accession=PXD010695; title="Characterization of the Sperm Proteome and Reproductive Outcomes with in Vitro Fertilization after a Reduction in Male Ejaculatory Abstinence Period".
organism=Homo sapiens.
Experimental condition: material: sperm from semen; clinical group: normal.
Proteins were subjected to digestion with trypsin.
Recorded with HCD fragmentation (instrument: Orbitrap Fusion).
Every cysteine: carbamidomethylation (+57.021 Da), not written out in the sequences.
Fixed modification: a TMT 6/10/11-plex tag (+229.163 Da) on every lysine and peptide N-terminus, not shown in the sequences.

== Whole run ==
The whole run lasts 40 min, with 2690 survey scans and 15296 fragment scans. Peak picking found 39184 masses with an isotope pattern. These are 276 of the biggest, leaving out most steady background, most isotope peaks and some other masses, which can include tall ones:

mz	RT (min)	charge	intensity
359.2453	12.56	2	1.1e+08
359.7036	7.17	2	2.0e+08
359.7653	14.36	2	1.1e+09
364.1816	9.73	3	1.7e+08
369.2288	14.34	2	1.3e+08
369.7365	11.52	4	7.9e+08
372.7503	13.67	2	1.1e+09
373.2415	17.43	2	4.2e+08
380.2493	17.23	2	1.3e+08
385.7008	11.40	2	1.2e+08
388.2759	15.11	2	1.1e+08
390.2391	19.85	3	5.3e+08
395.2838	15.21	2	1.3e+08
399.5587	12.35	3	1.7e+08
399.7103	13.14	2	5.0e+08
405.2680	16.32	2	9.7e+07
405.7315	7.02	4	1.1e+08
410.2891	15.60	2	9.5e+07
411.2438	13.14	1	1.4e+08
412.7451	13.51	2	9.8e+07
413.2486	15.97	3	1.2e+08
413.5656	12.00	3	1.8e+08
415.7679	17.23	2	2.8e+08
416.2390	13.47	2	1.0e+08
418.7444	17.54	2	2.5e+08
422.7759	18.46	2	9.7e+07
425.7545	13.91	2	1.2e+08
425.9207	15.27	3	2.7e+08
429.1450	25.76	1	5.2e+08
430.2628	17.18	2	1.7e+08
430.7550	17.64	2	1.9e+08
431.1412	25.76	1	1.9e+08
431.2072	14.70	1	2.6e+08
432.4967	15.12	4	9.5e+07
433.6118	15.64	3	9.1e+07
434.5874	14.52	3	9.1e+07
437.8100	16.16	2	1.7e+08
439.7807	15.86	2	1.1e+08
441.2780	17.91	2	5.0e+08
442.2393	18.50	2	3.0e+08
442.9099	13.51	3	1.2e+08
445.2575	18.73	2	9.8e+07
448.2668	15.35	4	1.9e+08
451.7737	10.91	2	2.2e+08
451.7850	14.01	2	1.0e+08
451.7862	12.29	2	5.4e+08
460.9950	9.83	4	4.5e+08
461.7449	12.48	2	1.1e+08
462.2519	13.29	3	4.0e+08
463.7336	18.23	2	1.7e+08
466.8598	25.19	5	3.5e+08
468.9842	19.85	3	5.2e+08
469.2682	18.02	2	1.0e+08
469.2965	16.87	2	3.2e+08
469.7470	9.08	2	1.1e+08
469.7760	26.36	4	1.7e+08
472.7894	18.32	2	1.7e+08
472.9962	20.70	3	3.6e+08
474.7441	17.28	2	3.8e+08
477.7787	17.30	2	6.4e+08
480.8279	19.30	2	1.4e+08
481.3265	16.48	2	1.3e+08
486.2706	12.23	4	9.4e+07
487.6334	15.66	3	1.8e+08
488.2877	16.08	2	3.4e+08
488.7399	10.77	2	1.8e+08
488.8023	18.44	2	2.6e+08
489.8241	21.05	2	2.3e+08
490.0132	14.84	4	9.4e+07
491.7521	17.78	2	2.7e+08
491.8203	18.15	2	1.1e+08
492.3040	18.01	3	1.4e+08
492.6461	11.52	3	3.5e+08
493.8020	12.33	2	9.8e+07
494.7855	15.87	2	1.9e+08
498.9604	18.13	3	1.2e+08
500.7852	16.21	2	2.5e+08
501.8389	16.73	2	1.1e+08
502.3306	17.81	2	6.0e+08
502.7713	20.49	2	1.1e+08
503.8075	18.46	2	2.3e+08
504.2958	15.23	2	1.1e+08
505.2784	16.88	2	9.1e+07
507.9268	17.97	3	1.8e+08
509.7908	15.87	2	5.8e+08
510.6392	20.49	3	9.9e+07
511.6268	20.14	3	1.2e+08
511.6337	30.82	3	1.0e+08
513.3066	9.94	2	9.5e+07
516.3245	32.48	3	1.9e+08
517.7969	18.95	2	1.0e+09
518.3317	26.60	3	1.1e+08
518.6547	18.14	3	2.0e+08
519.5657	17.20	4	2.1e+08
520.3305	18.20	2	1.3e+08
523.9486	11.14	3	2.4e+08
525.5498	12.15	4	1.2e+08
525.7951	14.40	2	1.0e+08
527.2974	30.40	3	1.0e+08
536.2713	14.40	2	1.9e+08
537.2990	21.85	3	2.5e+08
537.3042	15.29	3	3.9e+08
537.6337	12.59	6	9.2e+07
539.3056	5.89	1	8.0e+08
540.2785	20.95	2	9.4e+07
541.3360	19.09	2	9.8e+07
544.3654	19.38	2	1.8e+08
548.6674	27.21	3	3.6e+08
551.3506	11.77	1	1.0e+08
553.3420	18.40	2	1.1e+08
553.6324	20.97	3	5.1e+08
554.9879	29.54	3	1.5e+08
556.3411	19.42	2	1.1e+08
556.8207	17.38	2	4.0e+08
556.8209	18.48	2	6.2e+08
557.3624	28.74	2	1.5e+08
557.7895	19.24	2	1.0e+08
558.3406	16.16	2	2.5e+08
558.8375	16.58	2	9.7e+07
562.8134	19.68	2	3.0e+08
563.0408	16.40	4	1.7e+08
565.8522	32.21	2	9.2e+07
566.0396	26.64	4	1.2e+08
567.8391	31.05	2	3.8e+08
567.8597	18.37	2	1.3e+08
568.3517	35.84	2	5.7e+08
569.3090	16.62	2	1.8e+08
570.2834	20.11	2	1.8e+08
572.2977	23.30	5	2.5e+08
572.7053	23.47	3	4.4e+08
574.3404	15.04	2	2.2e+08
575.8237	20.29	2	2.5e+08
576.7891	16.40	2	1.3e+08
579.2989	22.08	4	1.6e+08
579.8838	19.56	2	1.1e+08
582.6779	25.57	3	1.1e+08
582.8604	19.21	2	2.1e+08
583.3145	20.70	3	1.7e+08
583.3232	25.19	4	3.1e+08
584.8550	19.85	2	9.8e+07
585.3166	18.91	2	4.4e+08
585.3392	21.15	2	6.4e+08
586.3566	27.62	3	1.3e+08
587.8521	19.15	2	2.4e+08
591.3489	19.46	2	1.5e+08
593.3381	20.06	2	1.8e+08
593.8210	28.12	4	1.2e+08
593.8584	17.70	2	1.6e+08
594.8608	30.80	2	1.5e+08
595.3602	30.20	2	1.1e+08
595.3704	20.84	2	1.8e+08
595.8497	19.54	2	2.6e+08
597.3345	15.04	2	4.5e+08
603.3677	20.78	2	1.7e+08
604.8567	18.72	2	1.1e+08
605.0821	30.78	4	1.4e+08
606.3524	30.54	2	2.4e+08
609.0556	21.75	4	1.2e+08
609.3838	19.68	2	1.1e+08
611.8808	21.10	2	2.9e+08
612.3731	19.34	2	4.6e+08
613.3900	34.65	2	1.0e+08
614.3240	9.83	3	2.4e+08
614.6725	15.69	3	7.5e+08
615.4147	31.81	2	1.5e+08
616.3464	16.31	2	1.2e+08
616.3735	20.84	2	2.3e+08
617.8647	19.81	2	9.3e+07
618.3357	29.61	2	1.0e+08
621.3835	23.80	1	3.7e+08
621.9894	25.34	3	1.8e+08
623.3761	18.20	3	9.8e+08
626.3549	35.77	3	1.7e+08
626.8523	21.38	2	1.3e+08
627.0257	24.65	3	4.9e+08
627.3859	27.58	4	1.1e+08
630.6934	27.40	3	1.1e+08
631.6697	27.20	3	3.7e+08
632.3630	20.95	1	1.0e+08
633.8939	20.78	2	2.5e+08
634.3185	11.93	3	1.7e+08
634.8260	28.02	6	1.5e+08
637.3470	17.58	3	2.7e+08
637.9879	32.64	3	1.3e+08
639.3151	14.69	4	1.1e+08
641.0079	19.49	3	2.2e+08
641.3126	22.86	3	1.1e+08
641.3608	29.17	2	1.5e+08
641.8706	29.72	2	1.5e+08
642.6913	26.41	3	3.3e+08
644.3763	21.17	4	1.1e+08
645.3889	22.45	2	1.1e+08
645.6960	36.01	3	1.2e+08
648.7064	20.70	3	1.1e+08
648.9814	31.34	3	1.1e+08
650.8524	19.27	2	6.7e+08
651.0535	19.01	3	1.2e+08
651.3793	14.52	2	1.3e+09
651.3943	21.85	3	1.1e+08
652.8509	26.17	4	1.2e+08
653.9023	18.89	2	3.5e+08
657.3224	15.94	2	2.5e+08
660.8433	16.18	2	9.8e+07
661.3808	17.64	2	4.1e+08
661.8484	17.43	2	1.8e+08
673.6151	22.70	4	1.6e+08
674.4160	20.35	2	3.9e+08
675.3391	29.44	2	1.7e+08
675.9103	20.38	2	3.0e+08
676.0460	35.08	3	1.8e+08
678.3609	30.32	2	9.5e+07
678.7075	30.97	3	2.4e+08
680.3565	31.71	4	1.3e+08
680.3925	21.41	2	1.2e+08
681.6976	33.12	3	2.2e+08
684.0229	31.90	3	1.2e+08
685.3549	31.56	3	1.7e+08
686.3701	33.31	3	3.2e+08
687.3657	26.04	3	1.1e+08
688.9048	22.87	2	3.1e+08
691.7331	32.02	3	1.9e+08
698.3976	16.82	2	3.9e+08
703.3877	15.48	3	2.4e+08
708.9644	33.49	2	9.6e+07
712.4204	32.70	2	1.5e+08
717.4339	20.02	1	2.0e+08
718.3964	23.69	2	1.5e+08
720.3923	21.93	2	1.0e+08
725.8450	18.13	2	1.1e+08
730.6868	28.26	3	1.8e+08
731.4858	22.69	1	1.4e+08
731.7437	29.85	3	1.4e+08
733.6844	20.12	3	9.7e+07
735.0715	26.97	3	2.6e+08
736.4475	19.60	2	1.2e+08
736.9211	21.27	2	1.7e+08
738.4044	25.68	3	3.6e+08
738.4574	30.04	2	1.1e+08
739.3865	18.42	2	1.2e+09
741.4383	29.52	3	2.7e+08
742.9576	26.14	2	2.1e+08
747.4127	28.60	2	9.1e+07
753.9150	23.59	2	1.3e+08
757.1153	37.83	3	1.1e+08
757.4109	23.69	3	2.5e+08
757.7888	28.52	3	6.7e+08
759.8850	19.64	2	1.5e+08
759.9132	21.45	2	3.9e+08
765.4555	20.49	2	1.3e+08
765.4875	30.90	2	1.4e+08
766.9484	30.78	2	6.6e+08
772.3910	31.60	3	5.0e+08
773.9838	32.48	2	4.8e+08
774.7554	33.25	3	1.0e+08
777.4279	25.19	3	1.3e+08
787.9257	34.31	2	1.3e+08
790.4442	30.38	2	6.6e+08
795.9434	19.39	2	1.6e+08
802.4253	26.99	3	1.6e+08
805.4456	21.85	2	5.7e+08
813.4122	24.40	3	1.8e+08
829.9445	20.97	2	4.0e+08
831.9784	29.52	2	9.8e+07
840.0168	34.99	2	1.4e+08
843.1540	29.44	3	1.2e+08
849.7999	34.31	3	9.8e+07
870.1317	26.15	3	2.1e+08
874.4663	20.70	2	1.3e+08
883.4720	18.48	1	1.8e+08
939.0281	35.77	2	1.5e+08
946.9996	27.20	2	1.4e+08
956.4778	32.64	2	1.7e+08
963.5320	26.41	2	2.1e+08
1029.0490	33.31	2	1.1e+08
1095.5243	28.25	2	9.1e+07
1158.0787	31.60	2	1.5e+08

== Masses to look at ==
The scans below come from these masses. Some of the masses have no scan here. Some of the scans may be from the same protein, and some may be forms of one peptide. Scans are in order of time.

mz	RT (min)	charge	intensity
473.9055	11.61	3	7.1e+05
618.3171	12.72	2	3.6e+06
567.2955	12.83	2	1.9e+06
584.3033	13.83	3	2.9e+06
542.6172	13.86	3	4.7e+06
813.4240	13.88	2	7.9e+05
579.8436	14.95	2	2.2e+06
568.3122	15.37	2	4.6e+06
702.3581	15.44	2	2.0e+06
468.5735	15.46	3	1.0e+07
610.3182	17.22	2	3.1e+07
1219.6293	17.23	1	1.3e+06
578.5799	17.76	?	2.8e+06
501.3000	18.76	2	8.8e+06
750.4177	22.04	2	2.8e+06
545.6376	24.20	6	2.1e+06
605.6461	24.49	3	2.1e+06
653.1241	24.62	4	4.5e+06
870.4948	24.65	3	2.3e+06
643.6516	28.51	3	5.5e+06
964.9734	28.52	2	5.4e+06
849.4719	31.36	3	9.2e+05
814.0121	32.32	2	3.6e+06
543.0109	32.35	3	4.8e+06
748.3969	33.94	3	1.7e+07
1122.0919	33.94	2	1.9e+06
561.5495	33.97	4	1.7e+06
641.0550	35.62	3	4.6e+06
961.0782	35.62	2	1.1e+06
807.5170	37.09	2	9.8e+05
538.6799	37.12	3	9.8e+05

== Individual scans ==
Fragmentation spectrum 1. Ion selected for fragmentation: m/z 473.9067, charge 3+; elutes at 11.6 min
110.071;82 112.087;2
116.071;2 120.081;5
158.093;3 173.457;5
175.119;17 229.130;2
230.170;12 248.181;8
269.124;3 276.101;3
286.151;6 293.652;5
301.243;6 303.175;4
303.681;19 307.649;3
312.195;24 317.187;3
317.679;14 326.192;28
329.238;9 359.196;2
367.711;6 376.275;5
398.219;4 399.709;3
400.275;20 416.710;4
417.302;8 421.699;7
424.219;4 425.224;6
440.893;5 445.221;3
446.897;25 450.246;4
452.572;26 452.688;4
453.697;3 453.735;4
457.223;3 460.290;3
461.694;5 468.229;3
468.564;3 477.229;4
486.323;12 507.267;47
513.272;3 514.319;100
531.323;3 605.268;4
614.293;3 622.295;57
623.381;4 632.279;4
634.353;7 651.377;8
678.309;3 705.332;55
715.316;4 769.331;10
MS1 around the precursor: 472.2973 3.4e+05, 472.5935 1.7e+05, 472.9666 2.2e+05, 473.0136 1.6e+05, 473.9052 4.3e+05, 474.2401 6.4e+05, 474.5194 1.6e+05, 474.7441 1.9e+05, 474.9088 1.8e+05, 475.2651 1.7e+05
Ranking:
  VANHM(+15.99)DGFQR, probability 99%
Protein: Phosphatidylinositol-3-phosphatase SAC1 (SACM1L, Q9NTJ5)
Marked peaks: 110.071 (Imm-H); 112.087 (Imm-R-17); 120.081 (Imm-F); 158.093 (y1-17); 175.119 (y1); 230.170 (tag ion); 286.151 (y2-17); 301.243 (a1); 303.175 (y2); 317.187 (b4-18^2); 317.679 (b4-17^2); 326.192 (b4^2); 329.238 (b1); 399.709 (b5^2); 400.275 (b2); 421.699 (y7-64^2); 450.246 (y3); 452.572 (precursor-64^3); 453.697 (y7^2); 457.223 (b6^2); 468.229 (precursor-17^3); 468.564 (precursor-17^3 13C); 486.323 (a3); 507.267 (y4); 514.319 (b3); 605.268 (y5-17); 614.293 (b9-18^2); 622.295 (y5); 623.381 (a4); 634.353 (b4-17); 651.377 (b4); 705.332 (y6-64); 769.331 (y6)

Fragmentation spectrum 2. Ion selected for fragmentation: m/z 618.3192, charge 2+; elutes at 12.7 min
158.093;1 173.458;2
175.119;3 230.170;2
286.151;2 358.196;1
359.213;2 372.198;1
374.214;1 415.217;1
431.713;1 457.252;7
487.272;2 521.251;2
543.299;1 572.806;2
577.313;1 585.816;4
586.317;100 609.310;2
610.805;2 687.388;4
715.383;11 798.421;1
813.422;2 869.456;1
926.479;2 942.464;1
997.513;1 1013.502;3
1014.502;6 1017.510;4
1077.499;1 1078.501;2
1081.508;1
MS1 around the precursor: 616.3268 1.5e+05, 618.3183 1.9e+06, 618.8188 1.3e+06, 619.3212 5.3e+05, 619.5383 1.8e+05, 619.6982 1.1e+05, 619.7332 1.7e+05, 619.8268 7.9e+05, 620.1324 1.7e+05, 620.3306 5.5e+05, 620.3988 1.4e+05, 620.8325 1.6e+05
Ranking:
  EQLDM(+15.99)AGAR, probability 90%
Protein: Dynactin subunit 1 (DCTN1, Q14203)
Marked peaks: 158.093 (y1-17); 175.119 (y1); 230.170 (tag ion); 286.151 (y3-17); 359.213 (b1); 374.214 (y4); 457.252 (y5-64); 487.272 (b2); 521.251 (y5); 586.317 (precursor-64^2); 609.310 (precursor-18^2); 687.388 (a4); 715.383 (b4); 798.421 (b5-64); 813.422 (y8-64); 869.456 (b6-64); 926.479 (b7-64); 997.513 (b8-64)

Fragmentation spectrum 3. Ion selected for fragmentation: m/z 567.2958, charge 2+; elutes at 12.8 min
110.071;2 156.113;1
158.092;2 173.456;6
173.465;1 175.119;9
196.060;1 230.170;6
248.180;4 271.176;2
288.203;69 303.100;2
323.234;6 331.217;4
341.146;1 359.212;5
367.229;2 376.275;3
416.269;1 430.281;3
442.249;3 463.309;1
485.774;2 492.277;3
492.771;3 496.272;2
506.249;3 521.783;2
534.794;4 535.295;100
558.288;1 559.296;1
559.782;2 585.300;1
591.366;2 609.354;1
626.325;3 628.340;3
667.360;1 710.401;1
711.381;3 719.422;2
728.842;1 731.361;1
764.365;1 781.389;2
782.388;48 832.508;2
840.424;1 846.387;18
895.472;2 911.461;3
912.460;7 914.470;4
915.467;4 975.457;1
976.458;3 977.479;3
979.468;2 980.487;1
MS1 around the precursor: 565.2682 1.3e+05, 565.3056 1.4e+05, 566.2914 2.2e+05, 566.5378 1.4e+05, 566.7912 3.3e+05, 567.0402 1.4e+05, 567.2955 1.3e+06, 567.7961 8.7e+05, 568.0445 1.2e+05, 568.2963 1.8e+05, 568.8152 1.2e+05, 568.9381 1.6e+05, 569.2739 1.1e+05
Ranking:
  EM(+15.99)PQDLR, probability 99%
Protein: Small glutamine-rich tetratricopeptide repeat-containing protein alpha (SGTA, O43765)
Marked peaks: 158.092 (y1-17); 175.119 (y1); 230.170 (tag ion); 271.176 (y2-17); 288.203 (y2); 331.217 (a1); 341.146 (int(PQD)); 359.212 (b1); 442.249 (b2-64); 506.249 (b2); 535.295 (precursor-64^2); 558.288 (precursor-18^2); 628.340 (y5); 667.360 (b4-64); 711.381 (y6-64); 731.361 (b4); 782.388 (b5-64); 846.387 (b5); 895.472 (b6-64)

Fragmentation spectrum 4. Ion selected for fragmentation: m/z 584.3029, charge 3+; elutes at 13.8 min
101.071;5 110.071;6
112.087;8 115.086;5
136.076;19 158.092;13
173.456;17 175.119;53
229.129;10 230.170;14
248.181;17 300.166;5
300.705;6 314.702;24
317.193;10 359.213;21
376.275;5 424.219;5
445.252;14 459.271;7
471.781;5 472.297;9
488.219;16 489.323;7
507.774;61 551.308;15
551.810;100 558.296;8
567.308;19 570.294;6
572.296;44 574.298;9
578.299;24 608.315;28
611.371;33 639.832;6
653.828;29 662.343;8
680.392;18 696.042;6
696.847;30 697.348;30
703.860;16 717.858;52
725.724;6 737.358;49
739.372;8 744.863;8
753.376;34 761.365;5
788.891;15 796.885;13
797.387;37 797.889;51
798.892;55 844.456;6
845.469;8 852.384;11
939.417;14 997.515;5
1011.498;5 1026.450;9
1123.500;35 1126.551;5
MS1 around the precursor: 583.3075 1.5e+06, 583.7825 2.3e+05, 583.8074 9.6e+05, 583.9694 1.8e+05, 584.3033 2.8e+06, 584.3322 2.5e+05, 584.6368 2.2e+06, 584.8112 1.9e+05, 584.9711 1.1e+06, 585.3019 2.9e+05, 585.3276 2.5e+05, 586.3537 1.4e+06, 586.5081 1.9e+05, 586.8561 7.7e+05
Ranking:
  ELRPSSDEYQAAR, probability 99%
Protein: Cilia- and flagella-associated protein 74 (CFAP74, Q9C0B2)
Marked peaks: 101.071 (Imm-Q); 112.087 (Imm-R-17); 136.076 (Imm-Y); 158.092 (y1-17); 175.119 (y1); 229.129 (y2-17); 230.170 (tag ion); 300.166 (y3-17); 314.702 (b3^2); 317.193 (y3); 359.213 (b1); 445.252 (y4); 472.297 (b2); 507.774 (b7^2); 572.296 (b8^2); 578.299 (precursor-18^3); 608.315 (y5); 611.371 (b3-17); 653.828 (b9^2); 696.847 (y12^2); 697.348 (y12^2 13C); 717.858 (b10^2); 737.358 (y6); 744.863 (b11-17^2); 753.376 (b11^2); 788.891 (b12^2); 852.384 (y7); 939.417 (y8); 997.515 (b7-17); 1026.450 (y9); 1123.500 (y10); 1126.551 (b8-17)

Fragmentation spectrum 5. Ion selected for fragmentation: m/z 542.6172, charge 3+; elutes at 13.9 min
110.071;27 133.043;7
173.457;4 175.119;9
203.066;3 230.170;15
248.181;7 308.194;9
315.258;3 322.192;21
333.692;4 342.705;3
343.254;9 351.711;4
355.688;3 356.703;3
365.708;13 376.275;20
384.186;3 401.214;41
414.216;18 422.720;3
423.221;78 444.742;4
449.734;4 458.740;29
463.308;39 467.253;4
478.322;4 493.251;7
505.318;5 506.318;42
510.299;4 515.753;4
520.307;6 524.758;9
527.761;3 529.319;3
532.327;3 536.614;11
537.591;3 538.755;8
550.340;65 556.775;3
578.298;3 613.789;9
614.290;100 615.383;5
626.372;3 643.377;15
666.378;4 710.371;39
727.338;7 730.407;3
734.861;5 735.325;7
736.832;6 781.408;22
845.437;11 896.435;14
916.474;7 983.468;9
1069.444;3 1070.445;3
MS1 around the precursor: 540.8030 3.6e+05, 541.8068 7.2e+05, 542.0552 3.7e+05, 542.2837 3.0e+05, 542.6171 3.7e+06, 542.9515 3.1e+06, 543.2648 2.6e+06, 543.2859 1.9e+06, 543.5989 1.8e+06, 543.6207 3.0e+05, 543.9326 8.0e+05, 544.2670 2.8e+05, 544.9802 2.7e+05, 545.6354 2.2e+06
Ranking:
  LYHSDACSSK, probability 99%
Protein: Transmembrane protease serine 2 (TMPRSS2, O15393)
Marked peaks: 110.071 (Imm-H); 133.043 (Imm-C(cam)); 203.066 (int(SD)); 230.170 (tag ion); 315.258 (a1); 322.192 (b3^2); 343.254 (b1); 355.688 (y4^2); 356.703 (b4-18^2); 365.708 (b4^2); 376.275 (y1); 414.216 (b5-18^2); 423.221 (b5^2); 449.734 (b6-18^2); 458.740 (b6^2); 463.308 (y2); 478.322 (a2); 506.318 (b2); 532.327 (y3-18); 536.614 (precursor-18^3); 538.755 (b7^2); 550.340 (y3); 615.383 (a3); 643.377 (b3); 710.371 (y4); 730.407 (b4); 781.408 (y5); 845.437 (b5); 896.435 (y6); 916.474 (b6); 983.468 (y7)

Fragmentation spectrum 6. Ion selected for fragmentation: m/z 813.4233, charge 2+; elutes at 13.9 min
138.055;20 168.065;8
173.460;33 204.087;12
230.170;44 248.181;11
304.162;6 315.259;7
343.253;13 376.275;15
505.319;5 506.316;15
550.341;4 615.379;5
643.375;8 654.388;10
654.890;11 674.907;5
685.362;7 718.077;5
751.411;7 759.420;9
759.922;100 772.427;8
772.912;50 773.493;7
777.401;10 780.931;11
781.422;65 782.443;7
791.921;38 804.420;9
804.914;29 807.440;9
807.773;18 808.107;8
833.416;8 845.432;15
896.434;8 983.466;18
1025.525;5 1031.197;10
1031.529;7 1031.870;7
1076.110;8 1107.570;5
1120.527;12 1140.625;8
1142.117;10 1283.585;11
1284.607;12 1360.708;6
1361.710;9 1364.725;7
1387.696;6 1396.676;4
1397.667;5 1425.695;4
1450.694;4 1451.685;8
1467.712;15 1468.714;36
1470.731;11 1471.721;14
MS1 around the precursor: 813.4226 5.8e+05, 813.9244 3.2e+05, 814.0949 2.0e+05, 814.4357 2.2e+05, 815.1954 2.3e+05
Same neutral mass as scan 5, at another charge and at about the same time. Shared peaks include that scan's b1, b2, b3, b5, y1, y3, y6 and y7.
Ranking:
  LYHSDACSSK, probability 99%
Protein: Transmembrane protease serine 2 (TMPRSS2, O15393)
Marked peaks: 230.170 (tag ion); 315.259 (a1); 343.253 (b1); 376.275 (y1); 506.316 (b2); 550.341 (y3); 615.379 (a3); 643.375 (b3); 804.420 (precursor-18^2); 845.432 (b5); 896.434 (y6); 983.466 (y7); 1120.527 (y8); 1283.585 (y9)

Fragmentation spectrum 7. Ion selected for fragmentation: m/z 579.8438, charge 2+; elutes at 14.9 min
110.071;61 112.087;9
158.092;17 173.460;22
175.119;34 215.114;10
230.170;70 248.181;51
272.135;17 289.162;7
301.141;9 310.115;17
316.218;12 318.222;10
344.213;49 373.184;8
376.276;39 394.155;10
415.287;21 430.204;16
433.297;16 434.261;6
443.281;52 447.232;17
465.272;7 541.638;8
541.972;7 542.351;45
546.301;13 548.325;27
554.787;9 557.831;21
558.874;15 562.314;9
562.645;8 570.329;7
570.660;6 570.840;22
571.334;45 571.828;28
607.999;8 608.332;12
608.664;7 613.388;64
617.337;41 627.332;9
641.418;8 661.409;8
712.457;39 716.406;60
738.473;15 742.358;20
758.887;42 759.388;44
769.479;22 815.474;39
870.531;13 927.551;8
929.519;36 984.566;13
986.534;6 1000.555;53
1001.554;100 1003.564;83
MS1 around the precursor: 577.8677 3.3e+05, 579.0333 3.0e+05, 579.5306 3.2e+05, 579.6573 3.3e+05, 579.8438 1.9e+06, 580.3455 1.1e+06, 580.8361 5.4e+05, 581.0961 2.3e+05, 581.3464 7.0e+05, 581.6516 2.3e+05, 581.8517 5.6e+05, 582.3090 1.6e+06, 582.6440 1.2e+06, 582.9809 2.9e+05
Ranking:
  NVVAVGTGGR, probability 99%
Protein: Cytoplasmic 60S subunit biogenesis factor ZNF622 (ZNF622, Q969S3)
Marked peaks: 112.087 (Imm-R-17); 158.092 (y1-17); 175.119 (y1); 215.114 (y2-17); 230.170 (tag ion); 272.135 (y3-17); 289.162 (y3); 316.218 (a1); 344.213 (b1); 373.184 (y4-17); 415.287 (a2); 430.204 (y5-17); 443.281 (b2); 447.232 (y5); 542.351 (b3); 546.301 (y6); 570.840 (precursor-18^2); 571.334 (precursor-17^2); 613.388 (b4); 617.337 (y7); 712.457 (b5); 716.406 (y8); 769.479 (b6); 815.474 (y9); 870.531 (b7); 927.551 (b8); 984.566 (b9)

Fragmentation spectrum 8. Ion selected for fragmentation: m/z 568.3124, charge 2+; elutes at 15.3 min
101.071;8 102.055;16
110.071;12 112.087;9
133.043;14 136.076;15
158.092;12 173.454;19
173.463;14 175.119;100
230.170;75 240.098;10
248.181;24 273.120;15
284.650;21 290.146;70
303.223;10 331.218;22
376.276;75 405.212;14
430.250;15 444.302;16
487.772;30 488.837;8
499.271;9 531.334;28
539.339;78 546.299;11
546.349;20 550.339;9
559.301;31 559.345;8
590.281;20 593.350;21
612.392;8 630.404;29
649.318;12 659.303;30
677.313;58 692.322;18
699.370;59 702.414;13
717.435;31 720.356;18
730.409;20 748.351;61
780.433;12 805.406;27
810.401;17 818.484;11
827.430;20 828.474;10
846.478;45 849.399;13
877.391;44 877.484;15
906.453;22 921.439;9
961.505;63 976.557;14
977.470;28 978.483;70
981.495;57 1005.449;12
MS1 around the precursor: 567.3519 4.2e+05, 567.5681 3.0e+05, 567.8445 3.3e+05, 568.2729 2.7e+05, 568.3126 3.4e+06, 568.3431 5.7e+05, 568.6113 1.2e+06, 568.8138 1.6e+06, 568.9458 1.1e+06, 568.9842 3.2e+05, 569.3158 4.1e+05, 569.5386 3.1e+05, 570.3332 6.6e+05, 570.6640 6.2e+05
Ranking:
  TLSVSEDR, probability 99%
Protein: F-box/WD repeat-containing protein 2 (FBXW2, Q9UKT8)
Marked peaks: 102.055 (Imm-E); 112.087 (Imm-R-17); 158.092 (y1-17); 175.119 (y1); 230.170 (tag ion); 273.120 (y2-17); 290.146 (y2); 303.223 (a1); 331.218 (b1); 444.302 (b2); 531.334 (b3); 559.301 (precursor-18^2); 612.392 (b4-18); 630.404 (b4); 692.322 (y6); 717.435 (b5); 805.406 (y7); 818.484 (a6); 828.474 (b6-18); 846.478 (b6); 961.505 (b7)
Likely co-fragmented peptide: AECSAEQCYK (3+), giving 376.276 (y1); 430.250 (b2); 539.339 (y2); 590.281 (b3); 677.313 (b4); 699.370 (y3); 748.351 (b5); 827.430 (y4); 877.391 (b6); 1005.449 (b7)

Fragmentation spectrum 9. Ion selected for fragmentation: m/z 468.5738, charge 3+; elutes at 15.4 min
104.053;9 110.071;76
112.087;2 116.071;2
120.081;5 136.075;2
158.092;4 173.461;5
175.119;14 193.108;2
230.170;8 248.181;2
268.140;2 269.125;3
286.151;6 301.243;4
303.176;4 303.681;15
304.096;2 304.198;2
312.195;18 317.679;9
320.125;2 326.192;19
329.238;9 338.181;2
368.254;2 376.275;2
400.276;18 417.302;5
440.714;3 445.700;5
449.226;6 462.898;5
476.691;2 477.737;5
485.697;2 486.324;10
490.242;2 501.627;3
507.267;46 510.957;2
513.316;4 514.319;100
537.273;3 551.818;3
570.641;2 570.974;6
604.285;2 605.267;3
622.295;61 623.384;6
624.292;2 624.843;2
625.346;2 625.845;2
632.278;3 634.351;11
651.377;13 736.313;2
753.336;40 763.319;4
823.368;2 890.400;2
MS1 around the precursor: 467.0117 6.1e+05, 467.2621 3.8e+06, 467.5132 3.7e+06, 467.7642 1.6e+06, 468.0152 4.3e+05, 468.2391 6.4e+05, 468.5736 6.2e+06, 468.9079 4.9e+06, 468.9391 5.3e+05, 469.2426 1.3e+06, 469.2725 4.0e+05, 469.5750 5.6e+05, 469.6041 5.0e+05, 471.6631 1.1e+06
Relative to scan 1, the neutral mass is about 16.00 Da lighter. Recurring here: that scan's b2, b3, b4, b4^2, y1, y2, y4 and y5. Shifted by that mass, divided by the ion's charge: that scan's b6^2 to 449.226, y6 to 753.336, y7^2 to 445.700.
Ranking:
  VANHMDGFQR, probability 99%
Protein: Phosphatidylinositol-3-phosphatase SAC1 (SACM1L, Q9NTJ5)
Marked peaks: 104.053 (Imm-M); 110.071 (Imm-H); 112.087 (Imm-R-17); 120.081 (Imm-F); 158.092 (y1-17); 175.119 (y1); 230.170 (tag ion); 286.151 (y2-17); 301.243 (a1); 303.176 (y2); 304.096 (int(MDG)); 317.679 (b4-17^2); 320.125 (int(DGF)); 326.192 (b4^2); 329.238 (b1); 400.276 (b2); 440.714 (b6-17^2); 445.700 (y7^2); 449.226 (b6^2); 462.898 (precursor-17^3); 477.737 (b7^2); 486.324 (a3); 490.242 (y4-17); 507.267 (y4); 514.319 (b3); 604.285 (y5-18); 605.267 (y5-17); 622.295 (y5); 623.384 (a4); 634.351 (b4-17); 651.377 (b4); 736.313 (y6-17); 753.336 (y6); 890.400 (y7)

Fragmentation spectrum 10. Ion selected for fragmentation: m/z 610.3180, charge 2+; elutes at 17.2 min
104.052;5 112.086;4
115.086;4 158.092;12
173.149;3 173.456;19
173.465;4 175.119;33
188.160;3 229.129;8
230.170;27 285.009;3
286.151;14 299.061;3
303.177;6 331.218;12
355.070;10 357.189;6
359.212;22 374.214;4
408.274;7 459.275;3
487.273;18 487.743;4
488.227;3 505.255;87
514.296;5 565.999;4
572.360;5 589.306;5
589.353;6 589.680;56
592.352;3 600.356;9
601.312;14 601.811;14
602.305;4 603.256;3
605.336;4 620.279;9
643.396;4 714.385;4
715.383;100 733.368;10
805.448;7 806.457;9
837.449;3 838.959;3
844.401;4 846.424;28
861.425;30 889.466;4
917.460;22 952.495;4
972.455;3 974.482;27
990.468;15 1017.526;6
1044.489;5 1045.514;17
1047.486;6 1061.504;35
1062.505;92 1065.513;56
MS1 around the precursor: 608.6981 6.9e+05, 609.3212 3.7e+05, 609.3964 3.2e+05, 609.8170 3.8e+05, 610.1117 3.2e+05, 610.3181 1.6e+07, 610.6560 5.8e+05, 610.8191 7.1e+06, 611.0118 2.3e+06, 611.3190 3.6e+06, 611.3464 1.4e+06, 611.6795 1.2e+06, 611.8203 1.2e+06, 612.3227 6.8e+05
Compared with scan 2, the neutral mass is about 16.00 Da lighter. Recurring here: that scan's b1, b2, b4, y1 and y4. Moved by the same mass: scan 2's y5 to 505.255.
Ranking:
  EQLDMAGAR, probability 99%
Protein: Dynactin subunit 1 (DCTN1, Q14203)
Marked peaks: 104.052 (Imm-M); 112.086 (Imm-R-17); 158.092 (y1-17); 175.119 (y1); 229.129 (y2-17); 230.170 (tag ion); 286.151 (y3-17); 303.177 (y3); 331.218 (a1); 357.189 (y4-17); 359.212 (b1); 374.214 (y4); 459.275 (a2); 487.273 (b2); 488.227 (y5-17); 505.255 (y5); 572.360 (a3); 600.356 (b3); 601.312 (precursor-18^2); 601.811 (precursor-17^2); 603.256 (y6-17); 620.279 (y6); 715.383 (b4); 733.368 (y7); 844.401 (y8-17); 846.424 (b5); 861.425 (y8); 889.466 (a6); 917.460 (b6); 974.482 (b7); 1017.526 (a8); 1045.514 (b8)

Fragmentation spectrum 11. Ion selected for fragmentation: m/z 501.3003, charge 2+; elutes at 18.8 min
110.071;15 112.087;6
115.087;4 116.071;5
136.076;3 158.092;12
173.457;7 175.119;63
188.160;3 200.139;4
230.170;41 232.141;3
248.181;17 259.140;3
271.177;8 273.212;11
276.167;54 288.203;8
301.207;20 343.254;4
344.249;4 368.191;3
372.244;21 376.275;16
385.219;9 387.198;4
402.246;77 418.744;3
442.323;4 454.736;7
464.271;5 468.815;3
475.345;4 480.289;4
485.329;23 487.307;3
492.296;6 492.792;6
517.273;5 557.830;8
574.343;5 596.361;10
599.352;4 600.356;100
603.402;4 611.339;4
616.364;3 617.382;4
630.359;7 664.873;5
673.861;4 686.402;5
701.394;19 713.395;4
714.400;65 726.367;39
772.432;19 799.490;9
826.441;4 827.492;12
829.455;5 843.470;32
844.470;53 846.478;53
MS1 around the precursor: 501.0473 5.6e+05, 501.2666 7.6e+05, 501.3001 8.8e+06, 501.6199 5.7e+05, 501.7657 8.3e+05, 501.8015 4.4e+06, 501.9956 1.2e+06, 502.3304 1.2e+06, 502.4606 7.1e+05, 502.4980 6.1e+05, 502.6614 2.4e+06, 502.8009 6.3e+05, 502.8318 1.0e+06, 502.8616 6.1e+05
Ranking:
  AALDNLR, probability 99%
Protein: Maestro heat-like repeat-containing protein family member 7 (MROH7, Q68CQ1) (or a close relative)
Marked peaks: 112.087 (Imm-R-17); 158.092 (y1-17); 175.119 (y1); 230.170 (tag ion); 259.140 (y4^2); 271.177 (y2-17); 273.212 (a1); 288.203 (y2); 301.207 (b1); 344.249 (a2); 372.244 (b2); 385.219 (y3-17); 402.246 (y3); 485.329 (b3); 492.296 (precursor-18^2); 492.792 (precursor-17^2); 517.273 (y4); 600.356 (b4); 630.359 (y5); 686.402 (a5); 701.394 (y6); 714.400 (b5)

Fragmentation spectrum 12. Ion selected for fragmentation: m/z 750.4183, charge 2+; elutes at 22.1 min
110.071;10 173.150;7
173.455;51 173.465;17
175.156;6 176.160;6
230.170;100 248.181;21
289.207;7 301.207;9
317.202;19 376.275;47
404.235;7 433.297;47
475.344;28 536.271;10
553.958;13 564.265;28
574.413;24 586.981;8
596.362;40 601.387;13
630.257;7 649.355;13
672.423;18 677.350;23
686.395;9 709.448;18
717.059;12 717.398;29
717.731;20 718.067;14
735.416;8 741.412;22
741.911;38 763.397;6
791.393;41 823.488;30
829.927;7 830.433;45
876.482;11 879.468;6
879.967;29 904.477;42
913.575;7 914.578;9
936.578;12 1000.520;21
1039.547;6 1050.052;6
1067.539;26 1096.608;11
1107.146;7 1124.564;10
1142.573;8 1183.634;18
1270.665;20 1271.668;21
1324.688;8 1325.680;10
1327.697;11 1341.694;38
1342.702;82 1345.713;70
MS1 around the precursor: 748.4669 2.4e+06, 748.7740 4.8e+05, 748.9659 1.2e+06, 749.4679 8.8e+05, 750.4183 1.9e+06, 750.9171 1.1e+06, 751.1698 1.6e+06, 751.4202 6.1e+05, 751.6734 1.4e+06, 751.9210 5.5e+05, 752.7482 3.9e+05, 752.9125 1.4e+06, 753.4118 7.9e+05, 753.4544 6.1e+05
Ranking:
  SSCINLYGK, probability 99%
Protein: Maestro heat-like repeat-containing protein family member 7 (MROH7, Q68CQ1)
Marked peaks: 230.170 (tag ion); 289.207 (a1); 317.202 (b1); 376.275 (y1); 404.235 (b2); 433.297 (y2); 536.271 (a3); 564.265 (b3); 596.362 (y3); 649.355 (a4); 677.350 (b4); 709.448 (y4); 741.412 (precursor-18^2); 741.911 (precursor-17^2); 763.397 (a5); 791.393 (b5); 823.488 (y5); 876.482 (a6); 904.477 (b6); 936.578 (y6); 1039.547 (a7); 1067.539 (b7); 1096.608 (y7); 1124.564 (b8); 1183.634 (y8)

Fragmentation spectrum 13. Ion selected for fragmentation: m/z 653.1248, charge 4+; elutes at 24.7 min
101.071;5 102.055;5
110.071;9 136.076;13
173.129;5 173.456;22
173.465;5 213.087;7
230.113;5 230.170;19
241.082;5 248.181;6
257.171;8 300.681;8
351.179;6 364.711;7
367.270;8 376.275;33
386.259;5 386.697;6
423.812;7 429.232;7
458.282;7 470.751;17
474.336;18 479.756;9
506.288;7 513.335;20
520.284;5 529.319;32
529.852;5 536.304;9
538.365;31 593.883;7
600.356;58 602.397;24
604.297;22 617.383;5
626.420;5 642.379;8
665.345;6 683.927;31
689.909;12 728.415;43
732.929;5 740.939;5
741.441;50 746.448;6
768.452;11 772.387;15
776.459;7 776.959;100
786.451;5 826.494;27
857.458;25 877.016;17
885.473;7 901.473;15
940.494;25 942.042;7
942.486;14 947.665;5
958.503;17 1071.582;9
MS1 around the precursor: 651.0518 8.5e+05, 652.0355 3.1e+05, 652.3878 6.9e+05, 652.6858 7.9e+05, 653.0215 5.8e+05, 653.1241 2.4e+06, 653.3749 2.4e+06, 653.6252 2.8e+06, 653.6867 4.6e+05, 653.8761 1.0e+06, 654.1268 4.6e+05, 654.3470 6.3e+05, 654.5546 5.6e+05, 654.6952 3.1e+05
Ranking:
  VEAAQETVADYQQTIKK, probability 99%
Protein: Dynactin subunit 1 (DCTN1, Q14203)
Marked peaks: 101.071 (Imm-Q); 102.055 (Imm-E); 136.076 (Imm-Y); 230.113 (int(QT)); 230.170 (tag ion); 367.270 (y2^2); 376.275 (y1); 423.812 (y3^2); 458.282 (b2); 474.336 (y4^2); 529.319 (b3); 529.852 (y5-17^2); 538.365 (y5^2); 593.883 (y6-17^2); 600.356 (b4); 602.397 (y6^2); 683.927 (y7^2); 728.415 (b5); 732.929 (y8-17^2); 741.441 (y8^2); 768.452 (y9-17^2); 776.959 (y9^2); 826.494 (y10^2); 857.458 (b6); 877.016 (y11^2); 940.494 (b7-18); 947.665 (y4); 958.503 (b7)
Likely co-fragmented peptide: EMNPALGIDCLHK (3+), giving 513.335 (y2); 604.297 (b3); 626.420 (y3); 772.387 (b5); 786.451 (y4); 885.473 (b6); 901.473 (y5); 942.486 (b7); 1071.582 (y7)

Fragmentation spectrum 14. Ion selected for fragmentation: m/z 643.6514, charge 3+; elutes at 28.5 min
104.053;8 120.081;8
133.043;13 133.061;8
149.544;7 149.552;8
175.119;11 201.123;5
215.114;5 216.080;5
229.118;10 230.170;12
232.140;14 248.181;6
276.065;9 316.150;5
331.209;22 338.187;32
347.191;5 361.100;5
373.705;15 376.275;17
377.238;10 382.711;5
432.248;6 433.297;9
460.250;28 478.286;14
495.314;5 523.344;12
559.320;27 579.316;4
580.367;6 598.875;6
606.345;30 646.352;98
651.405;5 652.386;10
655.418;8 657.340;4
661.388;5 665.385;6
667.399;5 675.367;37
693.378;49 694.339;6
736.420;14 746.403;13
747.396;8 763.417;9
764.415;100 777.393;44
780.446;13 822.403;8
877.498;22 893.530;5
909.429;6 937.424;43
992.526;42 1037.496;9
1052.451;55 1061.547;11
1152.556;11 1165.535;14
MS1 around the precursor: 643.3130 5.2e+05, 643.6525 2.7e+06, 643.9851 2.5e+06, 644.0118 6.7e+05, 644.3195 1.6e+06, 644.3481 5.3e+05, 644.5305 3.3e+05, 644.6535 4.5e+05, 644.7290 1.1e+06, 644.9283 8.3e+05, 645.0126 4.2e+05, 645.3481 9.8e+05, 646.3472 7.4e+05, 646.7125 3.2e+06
Ranking:
  FTQSALDCMSVEVGR, probability 99%
Protein: Dynactin subunit 1 (DCTN1, Q14203)
Marked peaks: 104.053 (Imm-M); 120.081 (Imm-F); 133.043 (Imm-C(cam)); 175.119 (y1); 201.123 (int(LD-28)); 215.114 (y2-17); 229.118 (int(LD)); 230.170 (tag ion); 232.140 (y2); 276.065 (int(DC)); 316.150 (int(SVE)); 331.209 (y3); 377.238 (b1); 460.250 (y4); 478.286 (b2); 559.320 (y5); 606.345 (b3); 646.352 (y6); 665.385 (a4); 675.367 (b4-18); 693.378 (b4); 736.420 (a5); 746.403 (b5-18); 764.415 (b5); 777.393 (y7); 877.498 (b6); 937.424 (y8); 992.526 (b7); 1052.451 (y9); 1152.556 (b8); 1165.535 (y10)

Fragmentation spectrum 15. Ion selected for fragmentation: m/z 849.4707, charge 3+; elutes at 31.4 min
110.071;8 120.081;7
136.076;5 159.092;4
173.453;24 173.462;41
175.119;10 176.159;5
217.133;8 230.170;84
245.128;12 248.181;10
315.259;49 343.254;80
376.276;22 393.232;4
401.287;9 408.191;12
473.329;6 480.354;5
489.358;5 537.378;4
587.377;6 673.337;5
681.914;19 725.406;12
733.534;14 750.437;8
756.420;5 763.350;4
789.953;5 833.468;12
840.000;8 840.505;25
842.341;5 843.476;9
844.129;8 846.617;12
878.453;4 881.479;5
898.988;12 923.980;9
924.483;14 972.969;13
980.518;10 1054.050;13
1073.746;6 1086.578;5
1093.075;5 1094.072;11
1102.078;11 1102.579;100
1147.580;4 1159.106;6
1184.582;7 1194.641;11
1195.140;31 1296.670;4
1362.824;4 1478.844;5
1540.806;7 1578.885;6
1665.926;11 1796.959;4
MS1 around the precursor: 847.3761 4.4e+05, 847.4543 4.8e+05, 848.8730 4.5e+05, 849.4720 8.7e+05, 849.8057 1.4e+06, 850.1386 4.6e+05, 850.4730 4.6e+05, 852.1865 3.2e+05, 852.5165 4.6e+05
Ranking:
  IPFYMSTDCENLLKK, probability 99%
Protein: Serine/threonine-protein kinase MARK1 (MARK1, Q9P0L2) (or a close relative)
Marked peaks: 120.081 (Imm-F); 136.076 (Imm-Y); 217.133 (int(PF-28)); 230.170 (tag ion); 245.128 (int(PF)); 315.259 (a1); 343.254 (b1); 376.276 (y1); 408.191 (int(PFY)); 480.354 (y4^2); 537.378 (y5^2); 587.377 (b3); 681.914 (y7^2); 733.534 (y2); 750.437 (b4); 789.953 (y9^2); 833.468 (y10^2); 843.476 (precursor-18^3); 846.617 (y3); 881.479 (b5); 898.988 (y11^2); 980.518 (y12^2); 1054.050 (y13^2); 1073.746 (y5); 1094.072 (y14-17^2); 1102.579 (y14^2); 1184.582 (b8); 1362.824 (y7); 1578.885 (y9); 1665.926 (y10); 1796.959 (y11)

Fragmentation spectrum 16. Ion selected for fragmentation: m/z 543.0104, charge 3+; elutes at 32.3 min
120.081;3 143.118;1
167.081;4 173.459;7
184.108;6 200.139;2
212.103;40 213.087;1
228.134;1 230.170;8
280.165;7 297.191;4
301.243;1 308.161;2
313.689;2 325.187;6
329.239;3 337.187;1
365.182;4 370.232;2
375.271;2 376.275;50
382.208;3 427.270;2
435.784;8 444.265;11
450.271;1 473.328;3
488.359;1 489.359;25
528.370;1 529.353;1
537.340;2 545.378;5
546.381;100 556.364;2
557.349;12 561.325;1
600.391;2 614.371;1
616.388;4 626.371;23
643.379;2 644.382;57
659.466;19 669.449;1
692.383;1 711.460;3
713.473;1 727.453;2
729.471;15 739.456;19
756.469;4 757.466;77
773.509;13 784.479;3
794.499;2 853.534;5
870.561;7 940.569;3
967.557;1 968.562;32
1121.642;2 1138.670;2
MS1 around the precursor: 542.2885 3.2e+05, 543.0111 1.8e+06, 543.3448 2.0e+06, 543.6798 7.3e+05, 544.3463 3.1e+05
Ranking:
  VDLSLPNIGIK, probability 99%
Protein: Mevalonate kinase (MVK, Q03426)
Marked peaks: 184.108 (int(PN-28)); 200.139 (int(NI-28)); 212.103 (int(PN)); 228.134 (int(NI)); 230.170 (tag ion); 301.243 (a1); 325.187 (int(LPN)); 329.239 (b1); 376.275 (y1); 382.208 (int(PNIG)); 427.270 (y6-17^2); 435.784 (y6^2); 444.265 (b2); 489.359 (y2); 528.370 (y3-18); 529.353 (a3); 537.340 (precursor-17^3); 546.381 (y3); 557.349 (b3); 616.388 (a4); 626.371 (b4-18); 644.382 (b4); 659.466 (y4); 729.471 (a5); 739.456 (b5-18); 757.466 (b5); 773.509 (y5); 853.534 (y6-17); 870.561 (y6); 940.569 (a7); 968.562 (b7); 1121.642 (b9-17); 1138.670 (b9)

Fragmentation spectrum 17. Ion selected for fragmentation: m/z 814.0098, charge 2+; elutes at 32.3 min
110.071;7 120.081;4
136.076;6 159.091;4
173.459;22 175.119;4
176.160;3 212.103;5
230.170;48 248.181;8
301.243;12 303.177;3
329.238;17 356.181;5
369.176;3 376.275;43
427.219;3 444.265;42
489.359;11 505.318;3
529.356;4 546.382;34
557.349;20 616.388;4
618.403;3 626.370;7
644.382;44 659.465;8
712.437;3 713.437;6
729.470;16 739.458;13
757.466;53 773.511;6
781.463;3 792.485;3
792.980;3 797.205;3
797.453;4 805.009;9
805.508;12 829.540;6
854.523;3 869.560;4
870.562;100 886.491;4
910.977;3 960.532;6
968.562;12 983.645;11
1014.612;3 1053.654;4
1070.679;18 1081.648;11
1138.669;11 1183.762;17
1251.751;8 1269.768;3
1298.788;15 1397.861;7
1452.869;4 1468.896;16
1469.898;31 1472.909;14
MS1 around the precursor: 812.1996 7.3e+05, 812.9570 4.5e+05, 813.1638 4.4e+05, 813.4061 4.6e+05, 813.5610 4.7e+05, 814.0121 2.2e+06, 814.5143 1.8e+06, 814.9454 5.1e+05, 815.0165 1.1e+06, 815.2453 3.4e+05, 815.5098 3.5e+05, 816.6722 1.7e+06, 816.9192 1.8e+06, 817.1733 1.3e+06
The same neutral mass as scan 16, in a different charge state and at about the same time. The peaks in common include scan 16's b7, b9, y1, y2, y3, y4, y5 and y6.
Ranking:
  VDLSLPNIGIK, probability 99%
Protein: Mevalonate kinase (MVK, Q03426)
Marked peaks: 212.103 (int(PN)); 230.170 (tag ion); 301.243 (a1); 329.238 (b1); 376.275 (y1); 444.265 (b2); 489.359 (y2); 529.356 (a3); 546.382 (y3); 557.349 (b3); 616.388 (a4); 626.370 (b4-18); 644.382 (b4); 659.465 (y4); 729.470 (a5); 739.458 (b5-18); 757.466 (b5); 773.511 (y5); 805.009 (precursor-18^2); 805.508 (precursor-17^2); 854.523 (b6); 870.562 (y6); 968.562 (b7); 983.645 (y7); 1053.654 (y8-17); 1070.679 (y8); 1081.648 (b8); 1138.669 (b9); 1183.762 (y9); 1251.751 (b10); 1298.788 (y10)

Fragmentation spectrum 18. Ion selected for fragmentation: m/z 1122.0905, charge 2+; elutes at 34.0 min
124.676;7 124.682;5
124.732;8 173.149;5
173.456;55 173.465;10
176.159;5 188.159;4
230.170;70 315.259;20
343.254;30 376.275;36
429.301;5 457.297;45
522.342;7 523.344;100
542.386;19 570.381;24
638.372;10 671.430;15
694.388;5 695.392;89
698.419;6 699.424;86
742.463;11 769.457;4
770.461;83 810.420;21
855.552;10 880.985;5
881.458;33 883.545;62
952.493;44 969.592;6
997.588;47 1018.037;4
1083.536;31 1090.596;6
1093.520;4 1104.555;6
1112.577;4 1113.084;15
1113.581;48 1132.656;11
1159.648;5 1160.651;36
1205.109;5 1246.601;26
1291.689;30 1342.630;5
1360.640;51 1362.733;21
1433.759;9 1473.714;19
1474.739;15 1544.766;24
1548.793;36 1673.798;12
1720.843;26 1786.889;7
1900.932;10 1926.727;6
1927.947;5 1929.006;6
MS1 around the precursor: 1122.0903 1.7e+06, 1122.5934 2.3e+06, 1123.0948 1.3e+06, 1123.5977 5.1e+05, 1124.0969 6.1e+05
Ranking:
  LNLEAINYMAADGDFK, probability 99%
Protein: Galectin-1 (LGALS1, P09382)
Marked peaks: 230.170 (tag ion); 315.259 (a1); 343.254 (b1); 376.275 (y1); 429.301 (a2); 457.297 (b2); 523.344 (y2); 542.386 (a3); 570.381 (b3); 638.372 (y3); 671.430 (a4); 695.392 (y4); 699.424 (b4); 742.463 (a5); 770.461 (b5); 810.420 (y5); 855.552 (a6); 881.458 (y6); 883.545 (b6); 952.493 (y7); 969.592 (a7); 997.588 (b7); 1083.536 (y8); 1113.084 (precursor-18^2); 1113.581 (precursor-17^2); 1132.656 (a8); 1160.651 (b8); 1246.601 (y9); 1291.689 (b9); 1342.630 (y10-18); 1360.640 (y10); 1362.733 (b10); 1433.759 (b11); 1473.714 (y11); 1544.766 (y12); 1548.793 (b12); 1673.798 (y13); 1720.843 (b14); 1786.889 (y14); 1900.932 (y15)

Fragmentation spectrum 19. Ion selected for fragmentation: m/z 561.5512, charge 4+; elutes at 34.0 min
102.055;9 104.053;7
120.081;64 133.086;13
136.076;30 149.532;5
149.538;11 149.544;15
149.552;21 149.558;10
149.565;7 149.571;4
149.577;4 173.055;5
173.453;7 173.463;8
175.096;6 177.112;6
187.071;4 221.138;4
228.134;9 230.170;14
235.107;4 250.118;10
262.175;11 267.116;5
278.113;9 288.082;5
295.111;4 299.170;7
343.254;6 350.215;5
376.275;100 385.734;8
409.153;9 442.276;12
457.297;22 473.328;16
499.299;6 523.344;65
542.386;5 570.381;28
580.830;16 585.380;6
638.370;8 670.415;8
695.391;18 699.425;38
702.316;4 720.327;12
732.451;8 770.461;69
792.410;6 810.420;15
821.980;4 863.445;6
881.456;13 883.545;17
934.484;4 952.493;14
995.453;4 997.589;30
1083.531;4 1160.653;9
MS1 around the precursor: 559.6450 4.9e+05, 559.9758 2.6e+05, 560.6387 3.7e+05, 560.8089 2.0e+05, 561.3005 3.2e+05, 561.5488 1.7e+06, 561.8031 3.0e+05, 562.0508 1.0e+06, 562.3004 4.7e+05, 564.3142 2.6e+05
Same neutral mass as scan 18, at another charge and at about the same time. The peaks in common include that scan's y1, y2, y3, y4, y5, y6, y7 and y8.
Ranking:
  LNLEAINYMAADGDFK, probability 99%
Protein: Galectin-1 (LGALS1, P09382)
Marked peaks: 102.055 (Imm-E); 104.053 (Imm-M); 120.081 (Imm-F); 136.076 (Imm-Y); 173.055 (int(DG)); 187.071 (int(AD)); 228.134 (int(NL)); 230.170 (tag ion); 250.118 (int(NY-28)); 262.175 (y2^2); 267.116 (int(YM-28)); 278.113 (int(NY)); 288.082 (int(DGD)); 295.111 (int(YM)); 299.170 (int(AIN)); 343.254 (b1); 376.275 (y1); 409.153 (int(NYM)); 457.297 (b2); 523.344 (y2); 542.386 (a3); 570.381 (b3); 638.370 (y3); 695.391 (y4); 699.425 (b4); 770.461 (b5); 792.410 (y5-18); 810.420 (y5); 863.445 (y6-18); 881.456 (y6); 883.545 (b6); 934.484 (y7-18); 952.493 (y7); 997.589 (b7); 1083.531 (y8); 1160.653 (b8)

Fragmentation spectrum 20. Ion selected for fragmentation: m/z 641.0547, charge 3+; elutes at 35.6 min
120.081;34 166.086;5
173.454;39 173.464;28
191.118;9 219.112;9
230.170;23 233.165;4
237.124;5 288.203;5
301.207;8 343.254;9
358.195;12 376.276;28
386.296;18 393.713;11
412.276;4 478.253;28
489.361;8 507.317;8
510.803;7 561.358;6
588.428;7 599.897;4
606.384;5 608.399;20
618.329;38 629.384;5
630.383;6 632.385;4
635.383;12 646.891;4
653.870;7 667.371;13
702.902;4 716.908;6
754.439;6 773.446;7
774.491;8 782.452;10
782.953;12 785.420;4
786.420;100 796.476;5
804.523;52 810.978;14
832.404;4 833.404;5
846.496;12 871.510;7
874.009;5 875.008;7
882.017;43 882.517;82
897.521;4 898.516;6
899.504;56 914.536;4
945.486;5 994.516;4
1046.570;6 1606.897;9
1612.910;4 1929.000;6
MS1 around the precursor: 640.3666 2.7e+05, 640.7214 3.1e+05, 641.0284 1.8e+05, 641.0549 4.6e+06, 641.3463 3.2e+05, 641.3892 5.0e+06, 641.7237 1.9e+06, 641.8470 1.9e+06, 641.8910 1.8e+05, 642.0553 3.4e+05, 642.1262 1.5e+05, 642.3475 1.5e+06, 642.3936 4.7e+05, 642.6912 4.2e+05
Ranking:
  ALQSVGQIVGEVLK and a sodium ion in place of a proton (+21.982 Da), position not fixed by the fragments, probability 40%
Protein: 26S proteasome regulatory subunit 10B (PSMC6, P62333), if the peptide is right
Marked peaks: 230.170 (tag ion); 301.207 (b1); 376.276 (y1); 386.296 (a2); 489.361 (y2); 588.428 (y3); 629.384 (b4); 635.383 (precursor-17^3); 646.891 (y10^2); 754.439 (y12^2); 796.476 (y5); 810.978 (y13^2)

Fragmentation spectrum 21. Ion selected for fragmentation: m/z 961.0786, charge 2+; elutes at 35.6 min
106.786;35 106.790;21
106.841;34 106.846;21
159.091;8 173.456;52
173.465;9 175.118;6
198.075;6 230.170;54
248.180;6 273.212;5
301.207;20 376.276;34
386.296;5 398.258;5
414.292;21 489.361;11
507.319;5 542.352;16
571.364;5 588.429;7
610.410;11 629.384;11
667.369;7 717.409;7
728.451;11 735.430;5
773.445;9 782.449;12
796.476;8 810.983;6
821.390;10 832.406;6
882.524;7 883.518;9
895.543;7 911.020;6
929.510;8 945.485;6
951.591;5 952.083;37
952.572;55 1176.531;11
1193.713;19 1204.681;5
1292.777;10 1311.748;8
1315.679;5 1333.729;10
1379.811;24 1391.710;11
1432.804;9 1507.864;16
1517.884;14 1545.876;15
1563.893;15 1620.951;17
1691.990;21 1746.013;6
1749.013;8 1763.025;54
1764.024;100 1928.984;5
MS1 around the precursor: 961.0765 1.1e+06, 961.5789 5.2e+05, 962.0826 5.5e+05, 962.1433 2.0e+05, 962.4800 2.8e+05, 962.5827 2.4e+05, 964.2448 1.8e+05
Ranking:
  ALQSVGQIVGEVLK + a sodium ion in place of a proton (+21.982 Da) (site open), probability 90%
Protein: 26S proteasome regulatory subunit 10B (PSMC6, P62333)
Marked peaks: 230.170 (tag ion); 273.212 (a1); 301.207 (b1); 376.276 (y1); 386.296 (a2); 414.292 (b2); 489.361 (y2); 542.352 (b3); 588.429 (y3); 629.384 (b4); 728.451 (b5); 796.476 (y5); 810.983 (y13^2); 895.543 (y6); 952.083 (precursor-18^2); 952.572 (precursor-17^2); 1193.713 (y9); 1292.777 (y10); 1333.729 (b11); 1379.811 (y11); 1432.804 (b12); 1507.864 (y12); 1517.884 (a13); 1545.876 (b13); 1620.951 (y13)

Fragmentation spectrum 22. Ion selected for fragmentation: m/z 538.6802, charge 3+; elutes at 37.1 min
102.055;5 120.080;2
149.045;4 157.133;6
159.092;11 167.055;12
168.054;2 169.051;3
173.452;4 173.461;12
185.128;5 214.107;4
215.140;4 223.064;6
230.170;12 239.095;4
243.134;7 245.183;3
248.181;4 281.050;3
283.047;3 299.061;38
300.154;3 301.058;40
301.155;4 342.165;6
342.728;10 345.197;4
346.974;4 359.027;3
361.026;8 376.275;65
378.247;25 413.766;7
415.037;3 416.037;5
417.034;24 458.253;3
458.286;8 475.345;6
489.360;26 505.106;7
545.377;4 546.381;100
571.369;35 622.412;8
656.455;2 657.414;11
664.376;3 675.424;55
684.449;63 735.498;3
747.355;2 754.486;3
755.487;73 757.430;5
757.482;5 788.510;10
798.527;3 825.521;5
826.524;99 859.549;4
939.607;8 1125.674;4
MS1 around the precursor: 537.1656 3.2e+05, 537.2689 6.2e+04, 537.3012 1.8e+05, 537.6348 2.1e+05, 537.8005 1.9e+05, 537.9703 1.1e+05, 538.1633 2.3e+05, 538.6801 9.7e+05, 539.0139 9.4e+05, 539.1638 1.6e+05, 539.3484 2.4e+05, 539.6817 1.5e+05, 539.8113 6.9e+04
Ranking:
  DLLLAALEGLK, probability 99%
Protein: Maestro heat-like repeat-containing protein family member 7 (MROH7, Q68CQ1)
Marked peaks: 102.055 (Imm-E); 157.133 (int(LA-28)); 185.128 (int(LA)); 215.140 (int(LE-28)); 230.170 (tag ion); 243.134 (int(LE)); 245.183 (y2^2); 300.154 (int(LEG)); 345.197 (b1); 376.275 (y1); 458.286 (b2); 489.360 (y2); 546.381 (y3); 571.369 (b3); 656.455 (a4); 657.414 (y4-18); 675.424 (y4); 684.449 (b4); 755.487 (b5); 788.510 (y5); 798.527 (a6); 826.524 (b6); 859.549 (y6); 939.607 (b7); 1125.674 (b9)

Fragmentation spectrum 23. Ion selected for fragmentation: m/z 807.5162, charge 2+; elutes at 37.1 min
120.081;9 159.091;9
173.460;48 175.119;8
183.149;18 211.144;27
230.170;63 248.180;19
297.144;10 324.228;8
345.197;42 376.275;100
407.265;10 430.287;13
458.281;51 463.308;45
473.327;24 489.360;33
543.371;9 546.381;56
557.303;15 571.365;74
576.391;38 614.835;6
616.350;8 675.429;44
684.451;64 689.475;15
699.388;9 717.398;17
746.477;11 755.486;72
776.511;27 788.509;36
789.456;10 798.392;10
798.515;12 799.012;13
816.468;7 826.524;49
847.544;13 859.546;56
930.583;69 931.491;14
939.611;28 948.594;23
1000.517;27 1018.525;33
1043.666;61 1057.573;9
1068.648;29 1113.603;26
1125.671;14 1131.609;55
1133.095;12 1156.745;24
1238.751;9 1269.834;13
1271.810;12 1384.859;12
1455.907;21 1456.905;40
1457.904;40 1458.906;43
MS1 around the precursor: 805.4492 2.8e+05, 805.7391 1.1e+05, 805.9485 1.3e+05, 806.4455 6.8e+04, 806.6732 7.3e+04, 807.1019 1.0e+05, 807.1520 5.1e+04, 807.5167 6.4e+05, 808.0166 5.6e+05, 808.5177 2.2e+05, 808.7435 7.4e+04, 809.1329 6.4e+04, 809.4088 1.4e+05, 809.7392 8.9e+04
The same neutral mass as scan 22, in a different charge state and at about the same time. The peaks in common include scan 22's b7, b9, y1, y2, y3, y4, y5 and y6.
Ranking:
  DLLLAALEGLK, probability 99%
Protein: Maestro heat-like repeat-containing protein family member 7 (MROH7, Q68CQ1)
Marked peaks: 230.170 (tag ion); 345.197 (b1); 376.275 (y1); 430.287 (a2); 458.281 (b2); 489.360 (y2); 543.371 (a3); 546.381 (y3); 571.365 (b3); 675.429 (y4); 684.451 (b4); 755.486 (b5); 788.509 (y5); 798.515 (precursor-18^2); 799.012 (precursor-18^2 13C); 826.524 (b6); 859.546 (y6); 930.583 (y7); 939.611 (b7); 1043.666 (y8); 1068.648 (b8); 1125.671 (b9); 1156.745 (y9); 1238.751 (b10); 1269.834 (y10)

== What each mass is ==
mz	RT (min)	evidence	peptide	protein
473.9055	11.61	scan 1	VANHM(+15.99)DGFQR	SACM1L
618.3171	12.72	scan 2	EQLDM(+15.99)AGAR	DCTN1
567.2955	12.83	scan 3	EM(+15.99)PQDLR	SGTA
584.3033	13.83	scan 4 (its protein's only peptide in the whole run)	ELRPSSDEYQAAR	CFAP74 (rests on one peptide)
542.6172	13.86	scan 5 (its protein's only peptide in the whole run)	LYHSDACSSK	TMPRSS2 (rests on one peptide)
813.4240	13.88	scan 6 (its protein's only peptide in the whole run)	LYHSDACSSK	TMPRSS2 (rests on one peptide)
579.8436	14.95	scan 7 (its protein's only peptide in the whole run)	NVVAVGTGGR	ZNF622 (rests on one peptide)
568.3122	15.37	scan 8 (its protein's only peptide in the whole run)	TLSVSEDR	FBXW2 (rests on one peptide)
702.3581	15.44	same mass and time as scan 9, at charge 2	VANHMDGFQR	SACM1L
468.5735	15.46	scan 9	VANHMDGFQR	SACM1L
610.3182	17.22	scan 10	EQLDMAGAR	DCTN1
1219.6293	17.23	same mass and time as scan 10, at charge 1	EQLDMAGAR	DCTN1
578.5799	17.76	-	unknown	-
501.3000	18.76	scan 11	AALDNLR	MROH7 (or a close relative)
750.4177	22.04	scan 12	SSCINLYGK	MROH7
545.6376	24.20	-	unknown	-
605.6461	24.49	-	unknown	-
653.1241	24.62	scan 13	VEAAQETVADYQQTIKK	DCTN1
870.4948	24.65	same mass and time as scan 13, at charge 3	VEAAQETVADYQQTIKK	DCTN1
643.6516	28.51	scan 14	FTQSALDCMSVEVGR	DCTN1
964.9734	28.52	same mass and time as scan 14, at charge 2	FTQSALDCMSVEVGR	DCTN1
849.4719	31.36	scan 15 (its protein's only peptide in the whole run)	IPFYMSTDCENLLKK	MARK1 (or a close relative) (rests on one peptide)
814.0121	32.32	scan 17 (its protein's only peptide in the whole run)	VDLSLPNIGIK	MVK (rests on one peptide)
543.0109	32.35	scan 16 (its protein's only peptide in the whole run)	VDLSLPNIGIK	MVK (rests on one peptide)
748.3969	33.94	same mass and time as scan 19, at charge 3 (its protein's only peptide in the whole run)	LNLEAINYMAADGDFK	LGALS1 (rests on one peptide)
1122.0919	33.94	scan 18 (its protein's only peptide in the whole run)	LNLEAINYMAADGDFK	LGALS1 (rests on one peptide)
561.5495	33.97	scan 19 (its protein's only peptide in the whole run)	LNLEAINYMAADGDFK	LGALS1 (rests on one peptide)
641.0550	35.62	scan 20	ALQSVGQIVGEVLK with a sodium ion in place of a proton (+21.982 Da) (unlocalised) (only a guess)	PSMC6, if the peptide is right
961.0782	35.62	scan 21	ALQSVGQIVGEVLK with a sodium ion in place of a proton (+21.982 Da) (unlocalised)	PSMC6
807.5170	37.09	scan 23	DLLLAALEGLK	MROH7
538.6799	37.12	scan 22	DLLLAALEGLK	MROH7

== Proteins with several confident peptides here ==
- Scans 2, 10, 13 and 14: 3 peptides of Dynactin subunit 1 (DCTN1, Q14203). These scans cover residues 487-495, 503-519 and 752-766 of its 1278 residues.
- Scans 11, 12, 22 and 23: 3 peptides of Maestro heat-like repeat-containing protein family member 7 (MROH7, Q68CQ1). These scans cover residues 696-706, 1102-1110 and 1243-1249 of its 1323 residues. 1 of the peptides could also come from a close relative.